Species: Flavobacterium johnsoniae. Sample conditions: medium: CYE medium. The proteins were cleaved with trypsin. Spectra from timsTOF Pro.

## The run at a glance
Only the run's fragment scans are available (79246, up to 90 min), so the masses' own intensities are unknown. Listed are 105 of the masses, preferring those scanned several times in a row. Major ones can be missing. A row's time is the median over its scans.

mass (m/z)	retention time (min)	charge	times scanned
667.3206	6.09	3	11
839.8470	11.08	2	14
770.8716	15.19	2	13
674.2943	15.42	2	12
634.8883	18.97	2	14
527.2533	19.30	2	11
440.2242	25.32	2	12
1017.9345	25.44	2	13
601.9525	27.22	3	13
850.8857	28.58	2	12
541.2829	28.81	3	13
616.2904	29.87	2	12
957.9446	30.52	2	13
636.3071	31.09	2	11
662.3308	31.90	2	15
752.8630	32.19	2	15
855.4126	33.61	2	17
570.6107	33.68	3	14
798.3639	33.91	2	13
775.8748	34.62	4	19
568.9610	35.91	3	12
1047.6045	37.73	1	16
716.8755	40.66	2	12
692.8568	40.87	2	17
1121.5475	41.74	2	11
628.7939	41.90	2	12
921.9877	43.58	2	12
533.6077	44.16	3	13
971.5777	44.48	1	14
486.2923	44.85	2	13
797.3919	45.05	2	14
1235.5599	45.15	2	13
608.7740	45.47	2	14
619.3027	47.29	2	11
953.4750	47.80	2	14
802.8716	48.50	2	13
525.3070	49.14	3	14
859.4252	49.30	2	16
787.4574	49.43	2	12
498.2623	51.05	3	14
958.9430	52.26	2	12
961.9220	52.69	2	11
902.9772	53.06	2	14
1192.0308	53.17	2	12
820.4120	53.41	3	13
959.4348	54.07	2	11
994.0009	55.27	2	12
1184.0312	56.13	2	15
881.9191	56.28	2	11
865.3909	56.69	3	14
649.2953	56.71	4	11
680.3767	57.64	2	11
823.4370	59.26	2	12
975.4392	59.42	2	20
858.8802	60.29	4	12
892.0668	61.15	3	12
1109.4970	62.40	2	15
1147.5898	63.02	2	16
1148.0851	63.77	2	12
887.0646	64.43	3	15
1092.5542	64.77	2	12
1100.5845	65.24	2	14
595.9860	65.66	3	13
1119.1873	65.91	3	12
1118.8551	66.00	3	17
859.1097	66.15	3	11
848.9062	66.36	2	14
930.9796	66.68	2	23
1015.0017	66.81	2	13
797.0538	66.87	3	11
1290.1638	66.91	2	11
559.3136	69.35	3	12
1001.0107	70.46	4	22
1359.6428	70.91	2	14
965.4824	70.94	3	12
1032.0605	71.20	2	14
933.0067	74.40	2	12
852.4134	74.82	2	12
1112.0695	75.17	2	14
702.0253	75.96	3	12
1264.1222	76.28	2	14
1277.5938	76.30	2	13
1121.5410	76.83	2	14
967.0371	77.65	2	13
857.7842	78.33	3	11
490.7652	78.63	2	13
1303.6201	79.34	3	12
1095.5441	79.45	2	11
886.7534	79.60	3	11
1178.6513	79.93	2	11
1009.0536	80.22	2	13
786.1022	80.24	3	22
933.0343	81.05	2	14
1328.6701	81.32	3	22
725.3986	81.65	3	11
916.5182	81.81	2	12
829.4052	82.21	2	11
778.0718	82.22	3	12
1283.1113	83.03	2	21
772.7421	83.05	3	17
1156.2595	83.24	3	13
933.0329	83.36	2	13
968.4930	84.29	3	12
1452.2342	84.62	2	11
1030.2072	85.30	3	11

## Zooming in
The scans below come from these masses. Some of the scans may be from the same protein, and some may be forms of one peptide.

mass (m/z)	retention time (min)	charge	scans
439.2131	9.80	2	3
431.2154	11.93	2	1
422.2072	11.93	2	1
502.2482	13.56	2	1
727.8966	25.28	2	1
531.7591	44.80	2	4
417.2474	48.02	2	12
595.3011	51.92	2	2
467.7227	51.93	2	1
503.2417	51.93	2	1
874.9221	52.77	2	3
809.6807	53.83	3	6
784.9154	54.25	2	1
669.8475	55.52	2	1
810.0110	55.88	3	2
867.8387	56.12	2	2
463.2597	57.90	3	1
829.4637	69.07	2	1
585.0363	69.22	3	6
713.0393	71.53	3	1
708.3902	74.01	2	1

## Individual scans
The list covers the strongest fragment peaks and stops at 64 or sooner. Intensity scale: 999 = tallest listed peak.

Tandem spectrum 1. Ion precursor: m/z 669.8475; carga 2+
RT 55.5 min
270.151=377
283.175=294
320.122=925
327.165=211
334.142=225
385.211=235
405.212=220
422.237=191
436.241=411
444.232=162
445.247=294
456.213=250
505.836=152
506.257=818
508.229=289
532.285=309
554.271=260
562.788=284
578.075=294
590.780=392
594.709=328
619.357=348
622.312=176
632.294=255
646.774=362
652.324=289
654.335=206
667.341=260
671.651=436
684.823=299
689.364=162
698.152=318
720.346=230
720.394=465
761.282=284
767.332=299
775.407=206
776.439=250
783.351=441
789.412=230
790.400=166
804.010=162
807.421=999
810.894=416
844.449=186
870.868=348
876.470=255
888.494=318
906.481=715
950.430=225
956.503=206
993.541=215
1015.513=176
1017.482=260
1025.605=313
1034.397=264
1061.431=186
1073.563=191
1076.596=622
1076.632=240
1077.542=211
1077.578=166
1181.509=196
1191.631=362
Top candidate: FDGIVSTITSNGK [99%]
Explained peaks: 807.421 y8; 320.122 b3; 506.257 y5; 906.481 y9; 1076.596 y11; 720.394 y7; 1191.631 y12; 888.494 y9-H2O; 532.285 b5; 385.211 int(DGIV); 720.346 b7; 789.412 y8-H2O; 405.212 y4; 790.400 y8-NH3

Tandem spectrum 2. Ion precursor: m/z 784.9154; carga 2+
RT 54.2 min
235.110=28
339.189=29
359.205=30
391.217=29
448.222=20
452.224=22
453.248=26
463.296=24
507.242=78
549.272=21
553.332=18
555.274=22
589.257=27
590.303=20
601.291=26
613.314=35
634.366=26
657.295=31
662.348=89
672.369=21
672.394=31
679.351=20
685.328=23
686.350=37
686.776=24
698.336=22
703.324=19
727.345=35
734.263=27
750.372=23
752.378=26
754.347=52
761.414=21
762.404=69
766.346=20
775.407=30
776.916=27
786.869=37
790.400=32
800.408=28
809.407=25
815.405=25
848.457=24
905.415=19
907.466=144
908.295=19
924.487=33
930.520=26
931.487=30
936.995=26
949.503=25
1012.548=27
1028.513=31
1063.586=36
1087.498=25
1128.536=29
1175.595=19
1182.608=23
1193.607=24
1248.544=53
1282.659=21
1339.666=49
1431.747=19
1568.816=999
Top candidate: TKFDGIVSTITSN[+0.9840]GK [65%] / something unlisted [35%]
Explained peaks: 1568.816 parent; 907.466 y9; 662.348 b6; 507.242 y5; 1339.666 y13; 790.400 y8-H2O; 931.487 b9-H2O; 359.205 b3-H2O; 949.503 b9; 848.457 b8; 549.272 b5; 761.414 b7; 1175.595 y12-NH3

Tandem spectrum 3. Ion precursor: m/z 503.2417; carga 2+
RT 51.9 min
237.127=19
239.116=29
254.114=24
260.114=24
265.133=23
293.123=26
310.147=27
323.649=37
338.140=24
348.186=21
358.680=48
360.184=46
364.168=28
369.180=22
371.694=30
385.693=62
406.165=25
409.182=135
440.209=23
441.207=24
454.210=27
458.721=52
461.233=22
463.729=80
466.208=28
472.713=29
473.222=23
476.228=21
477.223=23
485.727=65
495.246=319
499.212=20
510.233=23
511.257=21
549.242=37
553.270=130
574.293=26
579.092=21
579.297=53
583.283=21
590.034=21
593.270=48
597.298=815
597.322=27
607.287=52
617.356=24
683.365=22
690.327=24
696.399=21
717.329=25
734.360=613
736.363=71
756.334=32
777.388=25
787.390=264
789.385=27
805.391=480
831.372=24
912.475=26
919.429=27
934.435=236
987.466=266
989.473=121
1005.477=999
Top candidate: AEAHTTYGR [99%]
Explained peaks: 1005.477 parent; 597.298 y5; 734.360 y6; 805.391 y7; 787.390 y7-H2O; 934.435 y8; 409.182 b4; 579.297 y5-H2O; 458.721 y8-H2O++; 358.680 y6-H2O++; 593.270 b6-H2O; 756.334 b7-H2O; 239.116 int(HT); 717.329 y6-NH3; 831.372 b8; 254.114 b3-H2O; 510.233 b5

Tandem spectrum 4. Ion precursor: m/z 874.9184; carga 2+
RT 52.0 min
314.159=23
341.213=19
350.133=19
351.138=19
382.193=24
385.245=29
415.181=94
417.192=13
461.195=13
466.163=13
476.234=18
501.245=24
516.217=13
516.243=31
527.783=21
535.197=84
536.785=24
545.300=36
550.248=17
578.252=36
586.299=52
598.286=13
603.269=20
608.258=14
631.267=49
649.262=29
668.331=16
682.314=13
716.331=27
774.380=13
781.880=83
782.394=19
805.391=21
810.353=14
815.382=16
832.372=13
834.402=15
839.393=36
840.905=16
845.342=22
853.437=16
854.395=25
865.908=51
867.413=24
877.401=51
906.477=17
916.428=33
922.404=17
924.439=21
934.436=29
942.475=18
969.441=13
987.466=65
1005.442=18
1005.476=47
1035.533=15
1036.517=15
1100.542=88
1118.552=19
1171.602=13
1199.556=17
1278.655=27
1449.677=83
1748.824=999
Top candidate: none found

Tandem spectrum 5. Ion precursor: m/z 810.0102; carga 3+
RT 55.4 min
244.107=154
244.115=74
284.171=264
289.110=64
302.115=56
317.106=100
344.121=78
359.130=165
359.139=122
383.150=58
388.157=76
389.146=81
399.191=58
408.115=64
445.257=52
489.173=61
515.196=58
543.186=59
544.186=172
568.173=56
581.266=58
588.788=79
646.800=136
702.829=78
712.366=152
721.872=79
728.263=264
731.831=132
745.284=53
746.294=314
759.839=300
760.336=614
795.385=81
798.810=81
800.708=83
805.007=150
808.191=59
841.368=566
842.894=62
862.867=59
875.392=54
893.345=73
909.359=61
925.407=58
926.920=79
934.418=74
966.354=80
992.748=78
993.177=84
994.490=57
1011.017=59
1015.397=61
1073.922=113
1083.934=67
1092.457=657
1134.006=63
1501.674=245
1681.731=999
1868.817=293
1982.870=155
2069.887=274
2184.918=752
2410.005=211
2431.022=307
Top candidate: GWDSNWYGGNDYGDKLAEDHK as its M+1 isotope [90%]
Explained peaks: 1681.731 y15; 1092.457 y19++; 760.336 y14++ iso1; 841.368 y15++; 746.294 b6; 759.839 y14++; 284.171 y2; 1501.674 y14-NH3; 544.186 b5-NH3 iso1; 244.107 b2; 712.366 y6; 359.139 b3; 317.106 int(DSN); 389.146 int(WDS); 344.121 int(GGND); 702.829 y12++; 934.418 y16++; 1083.934 y19-NH3++; 909.359 b7; 543.186 b5-NH3; 399.191 y3; 581.266 y5-H2O; 925.407 y16-H2O++; 994.490 y9-H2O; 302.115 int(WD)

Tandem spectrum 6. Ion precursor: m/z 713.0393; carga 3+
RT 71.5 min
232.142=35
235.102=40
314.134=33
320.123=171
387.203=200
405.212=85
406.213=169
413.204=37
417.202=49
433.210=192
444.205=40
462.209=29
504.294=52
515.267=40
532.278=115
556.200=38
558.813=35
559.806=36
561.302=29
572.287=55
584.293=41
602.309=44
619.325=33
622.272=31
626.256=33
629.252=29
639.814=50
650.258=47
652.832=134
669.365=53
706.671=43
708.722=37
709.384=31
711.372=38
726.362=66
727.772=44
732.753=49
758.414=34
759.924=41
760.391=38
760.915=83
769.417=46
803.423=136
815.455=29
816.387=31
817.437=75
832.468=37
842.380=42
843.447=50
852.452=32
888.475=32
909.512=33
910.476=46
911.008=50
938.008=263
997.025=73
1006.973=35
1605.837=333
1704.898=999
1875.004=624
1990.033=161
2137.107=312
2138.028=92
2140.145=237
Compared with scan 1, this peptide measures about 798.42 Da heavier. Recurring here: that scan's b3 and b5. Moved by the same mass: scan 1's y8 to 1605.837 (y15 here), y9 to 1704.898 (y16 here), y11 to 1875.004 (y18 here), y12 to 1990.033 (y19 here).
Top candidate: FDGIVSTITSNGKEIIEEGK [90%]
Explained peaks: 1704.898 y16; 1875.004 y18; 1605.837 y15; 2137.107 parent; 938.008 y18++; 433.210 b4; 320.123 b3; 1990.033 y19; 803.423 y15++; 652.832 y12++; 532.278 b5; 405.212 a4; 817.437 y7; 602.309 y11++; 444.205 y4-H2O; 909.512 y17++; 709.384 y13++

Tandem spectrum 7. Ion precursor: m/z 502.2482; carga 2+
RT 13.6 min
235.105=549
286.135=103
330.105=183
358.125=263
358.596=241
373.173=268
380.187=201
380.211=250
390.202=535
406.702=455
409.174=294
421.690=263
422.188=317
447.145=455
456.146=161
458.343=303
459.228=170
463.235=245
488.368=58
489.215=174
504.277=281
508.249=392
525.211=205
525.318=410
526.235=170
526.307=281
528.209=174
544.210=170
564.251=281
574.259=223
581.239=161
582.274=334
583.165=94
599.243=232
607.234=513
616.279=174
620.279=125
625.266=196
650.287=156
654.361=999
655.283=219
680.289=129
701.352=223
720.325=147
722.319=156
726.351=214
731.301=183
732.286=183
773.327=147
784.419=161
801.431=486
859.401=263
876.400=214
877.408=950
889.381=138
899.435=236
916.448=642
Top candidate: SDFEQIHK [90%]
Explained peaks: 654.361 y5; 607.234 b5; 801.431 y6; 525.318 y4; 899.435 y7-NH3; 720.325 b6

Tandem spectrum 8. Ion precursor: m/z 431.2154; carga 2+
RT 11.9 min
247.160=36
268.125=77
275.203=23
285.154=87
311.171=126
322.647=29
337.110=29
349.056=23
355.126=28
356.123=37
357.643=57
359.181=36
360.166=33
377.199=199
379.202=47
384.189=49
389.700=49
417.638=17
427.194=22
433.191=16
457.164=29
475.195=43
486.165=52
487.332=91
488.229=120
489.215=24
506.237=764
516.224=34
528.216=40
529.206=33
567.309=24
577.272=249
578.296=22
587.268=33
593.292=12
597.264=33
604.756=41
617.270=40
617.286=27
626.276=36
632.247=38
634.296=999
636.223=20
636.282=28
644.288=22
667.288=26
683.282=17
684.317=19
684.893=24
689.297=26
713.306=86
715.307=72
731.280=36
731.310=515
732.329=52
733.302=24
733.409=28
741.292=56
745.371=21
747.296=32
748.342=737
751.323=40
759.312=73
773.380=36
Top candidate: LNGAEMAR [99%]
Explained peaks: 634.296 y6; 506.237 y4; 748.342 y7; 731.310 y7-NH3; 577.272 y5; 377.199 y3; 488.229 y4-H2O; 285.154 b3; 268.125 b3-NH3; 617.270 y6-NH3; 360.166 y3-NH3; 489.215 y4-NH3

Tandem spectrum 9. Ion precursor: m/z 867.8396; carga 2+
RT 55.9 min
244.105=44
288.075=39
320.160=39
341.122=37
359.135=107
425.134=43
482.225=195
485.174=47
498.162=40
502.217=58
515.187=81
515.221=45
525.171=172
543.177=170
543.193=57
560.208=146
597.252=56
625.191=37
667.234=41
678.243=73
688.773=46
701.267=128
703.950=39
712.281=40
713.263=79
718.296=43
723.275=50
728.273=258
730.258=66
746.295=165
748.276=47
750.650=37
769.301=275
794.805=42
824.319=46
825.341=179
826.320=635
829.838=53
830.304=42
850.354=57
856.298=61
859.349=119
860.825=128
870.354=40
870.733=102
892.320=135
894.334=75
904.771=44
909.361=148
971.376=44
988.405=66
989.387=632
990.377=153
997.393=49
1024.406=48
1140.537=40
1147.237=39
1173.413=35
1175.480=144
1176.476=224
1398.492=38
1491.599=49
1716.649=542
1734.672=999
Top candidate: GWDSNWYGGN[+0.9840]DYGDK [99%]
Explained peaks: 1734.672 parent; 826.320 y8; 989.387 y9; 769.301 y7; 728.273 b6-H2O; 482.225 y4; 543.177 b5-NH3; 746.295 b6; 909.361 b7; 560.208 b5; 1175.480 y10; 892.320 b7-NH3; 359.135 b3; 597.252 y5; 688.773 y12++; 244.105 b2; 971.376 y9-H2O; 718.296 a6; 712.281 y6; 1398.492 b12-H2O; 341.122 b3-H2O

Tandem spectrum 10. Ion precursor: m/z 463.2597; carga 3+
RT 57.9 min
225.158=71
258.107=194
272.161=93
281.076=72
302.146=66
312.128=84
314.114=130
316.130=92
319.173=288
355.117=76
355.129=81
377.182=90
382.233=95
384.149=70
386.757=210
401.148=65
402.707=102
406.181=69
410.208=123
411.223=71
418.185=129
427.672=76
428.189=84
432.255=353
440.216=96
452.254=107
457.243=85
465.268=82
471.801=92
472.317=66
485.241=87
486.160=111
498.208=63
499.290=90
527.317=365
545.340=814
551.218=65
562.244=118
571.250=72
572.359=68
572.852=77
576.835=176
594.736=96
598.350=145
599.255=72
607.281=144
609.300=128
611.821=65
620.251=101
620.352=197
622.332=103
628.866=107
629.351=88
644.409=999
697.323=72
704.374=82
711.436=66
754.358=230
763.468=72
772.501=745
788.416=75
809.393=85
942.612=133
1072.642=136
Top candidate: MNAEGIKVLISGR [99%]
Explained peaks: 644.409 y6; 545.340 y5; 772.501 y7; 527.317 y10-H2O++; 432.255 y4; 319.173 y3; 386.757 y7++; 620.352 y12-NH3++; 258.107 int(AEG); 942.612 y9; 486.160 b5-NH3; 628.866 y12++; 471.801 y9++; 599.255 b6-NH3; 302.146 y3-NH3

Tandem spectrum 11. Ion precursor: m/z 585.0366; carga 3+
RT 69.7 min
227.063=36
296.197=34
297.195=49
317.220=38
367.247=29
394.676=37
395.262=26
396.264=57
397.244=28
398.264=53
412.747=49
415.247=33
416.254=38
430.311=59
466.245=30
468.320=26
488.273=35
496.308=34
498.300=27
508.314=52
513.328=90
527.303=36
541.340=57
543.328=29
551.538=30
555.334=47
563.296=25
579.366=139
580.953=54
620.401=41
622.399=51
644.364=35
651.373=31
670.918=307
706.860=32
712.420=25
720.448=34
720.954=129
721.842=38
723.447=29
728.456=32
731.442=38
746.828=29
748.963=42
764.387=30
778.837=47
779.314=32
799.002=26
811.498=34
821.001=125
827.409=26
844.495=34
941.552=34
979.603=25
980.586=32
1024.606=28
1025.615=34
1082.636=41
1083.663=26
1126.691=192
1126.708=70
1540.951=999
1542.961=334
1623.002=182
Top candidate: LVTVTITTARPGIIIGK [99%]
Explained peaks: 1540.951 y15; 670.918 y13++; 1126.691 y11; 1623.002 y16-NH3; 579.366 parent-NH3+++; 513.328 y10++; 430.311 y4; 555.334 y11-NH3++; 620.401 y12++; 317.220 y3; 296.197 b3-H2O; 496.308 b5-H2O; 720.448 y14++; 811.498 b8-H2O; 728.456 b7; 395.262 b4-H2O

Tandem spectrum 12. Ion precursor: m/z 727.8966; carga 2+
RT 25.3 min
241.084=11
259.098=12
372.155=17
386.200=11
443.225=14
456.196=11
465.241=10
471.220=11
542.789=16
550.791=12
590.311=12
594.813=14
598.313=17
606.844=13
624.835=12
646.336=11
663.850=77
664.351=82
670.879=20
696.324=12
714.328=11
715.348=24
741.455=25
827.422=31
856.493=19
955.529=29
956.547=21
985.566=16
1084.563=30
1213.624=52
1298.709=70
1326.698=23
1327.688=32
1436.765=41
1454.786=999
Top candidate: unknown

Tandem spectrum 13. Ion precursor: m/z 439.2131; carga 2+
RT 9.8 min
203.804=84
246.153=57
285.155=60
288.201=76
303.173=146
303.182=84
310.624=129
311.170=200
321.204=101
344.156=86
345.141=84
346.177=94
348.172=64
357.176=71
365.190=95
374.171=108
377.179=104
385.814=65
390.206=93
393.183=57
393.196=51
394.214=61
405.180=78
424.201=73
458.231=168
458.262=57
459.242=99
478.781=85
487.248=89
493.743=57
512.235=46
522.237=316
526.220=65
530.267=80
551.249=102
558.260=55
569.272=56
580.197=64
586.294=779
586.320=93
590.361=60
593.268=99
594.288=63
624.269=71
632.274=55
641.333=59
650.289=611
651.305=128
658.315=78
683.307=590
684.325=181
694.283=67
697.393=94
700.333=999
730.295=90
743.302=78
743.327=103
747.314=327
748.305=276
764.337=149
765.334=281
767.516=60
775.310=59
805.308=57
Relative to scan 8, this peptide measures about 16.00 Da heavier. Shared peaks include that scan's b3. Moved by the same mass: that scan's y3 to 393.196, y4 to 522.237, y5 to 593.268, y6 to 650.289, y7 to 764.337.
Top candidate: LNGAEM[+15.9949]AR [99%]
Explained peaks: 700.333 y7-CH4SO; 586.294 y6-CH4SO; 650.289 y6; 747.314 y7-NH3; 522.237 y4; 764.337 y7; 593.268 y5; 285.155 b3; 246.153 y2; 632.274 b6; 393.196 y3

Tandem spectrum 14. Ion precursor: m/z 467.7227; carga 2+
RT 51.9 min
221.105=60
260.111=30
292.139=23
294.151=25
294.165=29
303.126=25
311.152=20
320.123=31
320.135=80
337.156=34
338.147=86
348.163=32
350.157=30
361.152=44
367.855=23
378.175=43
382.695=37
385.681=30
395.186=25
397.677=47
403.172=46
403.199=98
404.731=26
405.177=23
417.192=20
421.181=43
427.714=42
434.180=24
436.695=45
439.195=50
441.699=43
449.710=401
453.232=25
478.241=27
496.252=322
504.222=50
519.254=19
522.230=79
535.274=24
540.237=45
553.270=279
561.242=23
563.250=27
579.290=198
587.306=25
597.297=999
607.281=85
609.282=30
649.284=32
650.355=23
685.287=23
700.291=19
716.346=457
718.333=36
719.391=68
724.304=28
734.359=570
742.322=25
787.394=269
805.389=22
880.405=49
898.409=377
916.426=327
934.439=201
Against scan 3, this peptide measures about 71.04 Da lighter. The peaks in common include scan 3's y5, y6 and y7. Moved by the same mass: scan 3's b4 to 338.147 (b3 here), b5 to 439.195 (b4 here).
Top candidate: EAHTTYGR [99%]
Explained peaks: 597.297 y5; 734.359 y6; 716.346 y6-H2O; 496.252 y4; 787.394 y7-H2O; 934.439 parent; 579.290 y5-H2O; 403.199 y7++; 338.147 b3; 320.135 b3-H2O; 522.230 b5-H2O; 439.195 b4; 540.237 b5; 378.175 y3-NH3; 421.181 b4-H2O; 478.241 y4-H2O; 742.322 b7-H2O; 685.287 b6-H2O; 805.389 y7

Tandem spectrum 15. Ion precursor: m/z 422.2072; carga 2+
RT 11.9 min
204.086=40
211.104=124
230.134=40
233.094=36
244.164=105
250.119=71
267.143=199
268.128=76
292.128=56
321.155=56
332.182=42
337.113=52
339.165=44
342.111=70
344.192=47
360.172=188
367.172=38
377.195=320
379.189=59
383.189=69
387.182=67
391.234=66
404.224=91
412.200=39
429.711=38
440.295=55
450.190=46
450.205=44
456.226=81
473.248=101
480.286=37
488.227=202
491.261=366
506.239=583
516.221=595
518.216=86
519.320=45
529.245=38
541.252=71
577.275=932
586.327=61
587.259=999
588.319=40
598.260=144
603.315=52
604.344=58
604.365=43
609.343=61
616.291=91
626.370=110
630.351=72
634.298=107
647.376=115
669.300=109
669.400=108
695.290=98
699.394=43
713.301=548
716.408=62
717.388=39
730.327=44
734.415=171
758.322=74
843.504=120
Top candidate: no confident match

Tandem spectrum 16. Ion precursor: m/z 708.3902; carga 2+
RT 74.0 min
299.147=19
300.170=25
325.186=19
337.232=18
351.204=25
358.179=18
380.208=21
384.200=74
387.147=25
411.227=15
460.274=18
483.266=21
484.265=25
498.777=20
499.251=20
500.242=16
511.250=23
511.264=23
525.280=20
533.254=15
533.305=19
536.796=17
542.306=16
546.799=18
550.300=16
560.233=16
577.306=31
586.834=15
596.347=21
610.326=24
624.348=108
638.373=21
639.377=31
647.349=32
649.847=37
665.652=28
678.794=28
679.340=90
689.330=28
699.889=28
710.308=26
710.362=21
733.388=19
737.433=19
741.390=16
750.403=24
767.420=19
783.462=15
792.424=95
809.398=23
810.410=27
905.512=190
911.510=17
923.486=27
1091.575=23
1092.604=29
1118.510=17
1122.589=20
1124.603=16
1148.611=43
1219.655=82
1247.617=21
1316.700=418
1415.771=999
Top candidate: VPAGWLIEQAGFK [99%]
Explained peaks: 1415.771 parent; 1316.700 y12; 905.512 y8; 624.348 b6; 792.424 y7; 679.340 y6; 1219.655 y11; 1148.611 y10; 649.847 y12-H2O++; 351.204 y3; 610.326 y11++; 511.264 b5; 1091.575 y9; 525.280 int(PAGWL); 1122.589 b11; 325.186 b4; 737.433 b7; 550.300 y5

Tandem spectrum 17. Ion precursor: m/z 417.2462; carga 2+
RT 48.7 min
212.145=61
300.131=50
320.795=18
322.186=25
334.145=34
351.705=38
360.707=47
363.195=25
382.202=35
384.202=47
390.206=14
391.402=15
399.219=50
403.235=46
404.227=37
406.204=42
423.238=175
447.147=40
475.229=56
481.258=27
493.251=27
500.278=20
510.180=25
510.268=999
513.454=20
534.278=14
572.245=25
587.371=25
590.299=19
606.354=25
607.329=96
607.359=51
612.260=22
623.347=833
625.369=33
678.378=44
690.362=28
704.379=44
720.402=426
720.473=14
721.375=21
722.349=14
Top candidate: IPLSTFR [99%]
Explained peaks: 510.268 y4; 623.347 y5; 720.402 y6; 423.238 y3; 360.707 y6++; 406.204 y3-NH3; 351.705 y6-H2O++; 322.186 y2

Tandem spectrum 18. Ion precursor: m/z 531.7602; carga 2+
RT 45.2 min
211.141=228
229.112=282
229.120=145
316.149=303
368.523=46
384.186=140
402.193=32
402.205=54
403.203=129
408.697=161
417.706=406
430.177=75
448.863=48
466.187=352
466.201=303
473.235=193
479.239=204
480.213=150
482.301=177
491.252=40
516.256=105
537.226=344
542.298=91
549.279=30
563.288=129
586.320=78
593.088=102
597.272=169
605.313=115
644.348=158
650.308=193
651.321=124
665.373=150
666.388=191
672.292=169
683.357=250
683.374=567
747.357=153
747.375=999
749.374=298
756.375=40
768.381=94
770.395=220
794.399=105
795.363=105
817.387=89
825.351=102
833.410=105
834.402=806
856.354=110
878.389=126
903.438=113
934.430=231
Top candidate: DLSPLAGM[+15.9949]DK [99%]
Explained peaks: 747.375 y7; 834.402 y8; 683.374 y7-CH4SO; 417.706 y8++; 537.226 y5; 316.149 b3; 466.201 y4; 473.235 y5-CH4SO; 650.308 y6; 408.697 y8-H2O++; 229.120 b2; 817.387 y8-NH3; 586.320 y6-CH4SO

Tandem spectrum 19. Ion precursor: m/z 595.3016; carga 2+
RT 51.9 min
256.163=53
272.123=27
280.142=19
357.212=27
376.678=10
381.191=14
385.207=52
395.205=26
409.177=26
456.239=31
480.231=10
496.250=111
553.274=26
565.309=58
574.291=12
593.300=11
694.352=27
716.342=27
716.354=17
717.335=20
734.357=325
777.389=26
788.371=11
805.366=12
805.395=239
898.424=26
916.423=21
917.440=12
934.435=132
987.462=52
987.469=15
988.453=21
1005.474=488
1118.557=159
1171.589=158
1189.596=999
Relative to scan 3, this peptide measures about 184.12 Da heavier. Shared peaks include scan 3's y6, y7 and y8. Moved by the same mass: that scan's b4 to 593.300 (b6 here), b5 to 694.352 (b7 here).
Top candidate: ALAEAHTTYGR [99%]
Explained peaks: 1189.596 parent; 1005.474 y9; 734.357 y6; 805.395 y7; 1118.557 y10; 934.435 y8; 496.250 y4; 565.309 a6; 256.163 b3; 987.462 y9-H2O; 385.207 b4; 357.212 a4; 716.342 y6-H2O; 272.123 int(AEA); 694.352 b7; 395.205 y3; 777.389 b8-H2O; 916.423 y8-H2O; 988.453 y9-NH3; 717.335 y6-NH3; 593.300 b6; 788.371 y7-NH3

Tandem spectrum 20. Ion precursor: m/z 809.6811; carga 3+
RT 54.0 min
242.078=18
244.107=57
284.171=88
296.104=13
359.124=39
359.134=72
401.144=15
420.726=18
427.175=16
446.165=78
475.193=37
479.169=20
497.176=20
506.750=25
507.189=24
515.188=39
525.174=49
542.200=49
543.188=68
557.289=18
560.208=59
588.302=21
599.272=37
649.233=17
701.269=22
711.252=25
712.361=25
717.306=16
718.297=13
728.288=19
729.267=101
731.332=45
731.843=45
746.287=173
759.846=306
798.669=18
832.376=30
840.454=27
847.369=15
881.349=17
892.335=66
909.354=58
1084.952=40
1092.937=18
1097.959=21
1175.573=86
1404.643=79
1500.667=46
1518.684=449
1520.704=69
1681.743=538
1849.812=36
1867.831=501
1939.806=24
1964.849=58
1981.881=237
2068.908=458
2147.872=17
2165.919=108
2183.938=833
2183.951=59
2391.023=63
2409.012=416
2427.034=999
Relative to scan 9, the neutral mass is about 692.36 Da heavier. The peaks in common include scan 9's b2, b3, b5, b6 and b7. Moved by the same mass: scan 9's y6 to 1404.643 (y12 here), y8 to 1518.684 (y14 here), y9 to 1681.743 (y15 here), y10 to 1867.831 (y16 here).
Top candidate: GWDSNWYGGNDYGDKLAEDHK [99%]
Explained peaks: 2427.034 parent; 2183.938 y19; 1681.743 y15; 1867.831 y16; 2068.908 y18; 1518.684 y14; 759.846 y14++; 1981.881 y17; 746.287 b6; 2165.919 y19-H2O; 729.267 b6-NH3; 284.171 y2; 1175.573 y10; 1404.643 y12; 446.165 b4; 359.134 b3; 543.188 b5-NH3; 892.335 b7-NH3; 560.208 b5; 909.354 b7; 1964.849 y17-NH3; 244.107 b2; 542.200 b5-H2O; 1500.667 y14-H2O; 731.332 y13++; 599.272 y5; 1849.812 y16-H2O; 832.376 y15-H2O++; 840.454 y7; 506.750 y9++; 712.361 y6; 728.288 b6-H2O; 420.726 y7++; 718.297 a6

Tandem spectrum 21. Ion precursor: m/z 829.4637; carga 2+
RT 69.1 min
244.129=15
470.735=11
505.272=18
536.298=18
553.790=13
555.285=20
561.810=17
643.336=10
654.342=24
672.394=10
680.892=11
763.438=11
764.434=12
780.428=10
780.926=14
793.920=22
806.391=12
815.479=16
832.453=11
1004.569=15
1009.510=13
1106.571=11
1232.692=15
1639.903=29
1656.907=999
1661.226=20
Top candidate: VT[-18.0106]DKEVQINIFEIK [25%] / VTD[-18.0106]KEVQINIFEIK [10%] / something unlisted [65%]
Explained peaks for the first candidate: 654.342 b6; 555.285 b5; 505.272 b9++; 536.298 y4; 561.810 b10++; 1004.569 y8; 1232.692 y10; 763.438 y6; 680.892 y11++; 672.394 y11-NH3++

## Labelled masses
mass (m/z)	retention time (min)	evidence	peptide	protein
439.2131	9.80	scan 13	LNGAEM[+15.9949]AR	rpsC
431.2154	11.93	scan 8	LNGAEMAR	rpsC
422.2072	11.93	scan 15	no label	-
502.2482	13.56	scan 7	SDFEQIHK	murB
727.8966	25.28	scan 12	no label	-
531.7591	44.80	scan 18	DLSPLAGM[+15.9949]DK	rpsC
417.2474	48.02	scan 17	IPLSTFR	rpsC
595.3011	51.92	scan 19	ALAEAHTTYGR	rpsC
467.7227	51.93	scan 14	EAHTTYGR	rpsC
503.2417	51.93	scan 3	AEAHTTYGR	rpsC
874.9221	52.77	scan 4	no label	-
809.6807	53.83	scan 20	GWDSNWYGGNDYGDKLAEDHK	rpsC
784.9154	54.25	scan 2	TKFDGIVSTITSN[+0.9840]GK (uncertain)	Gas vesicle protein (A5FHH2), if the peptide is right
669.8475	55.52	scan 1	FDGIVSTITSNGK	Gas vesicle protein (A5FHH2)
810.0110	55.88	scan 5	GWDSNWYGGNDYGDKLAEDHK as its M+1 isotope	rpsC
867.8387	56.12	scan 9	GWDSNWYGGN[+0.9840]DYGDK	rpsC
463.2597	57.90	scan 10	MNAEGIKVLISGR	rpsC
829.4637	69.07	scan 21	VT[-18.0106]DKEVQINIFEIK (only a guess)	rpsC, if the peptide is right
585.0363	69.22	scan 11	LVTVTITTARPGIIIGK	rpsC
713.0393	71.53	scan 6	FDGIVSTITSNGKEIIEEGK	Gas vesicle protein (A5FHH2)
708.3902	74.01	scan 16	VPAGWLIEQAGFK	murB

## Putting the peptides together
- Scans 1 and 6: 2 peptides of Gas vesicle protein (Fjoh_2313, A5FHH2). These scans cover residues 51-70 of its 94 residues. Scan 2 may belong here too.
- Scans 3, 5, 8, 9, 10, 11, 13, 14, 17, 18, 19 and 20: 10 peptides of Small ribosomal subunit protein uS3 (rpsC, A5FMZ4). These scans cover residues 17-37, 62-78, 143-163, 172-178, 184-194 and 211-220 of its 252 residues. Scan 21 may belong here too.
- Scans 7 and 16: 2 peptides of UDP-N-acetylenolpyruvoylglucosamine reductase (murB, A5FNG4). These scans cover residues 247-254 and 271-283 of its 337 residues.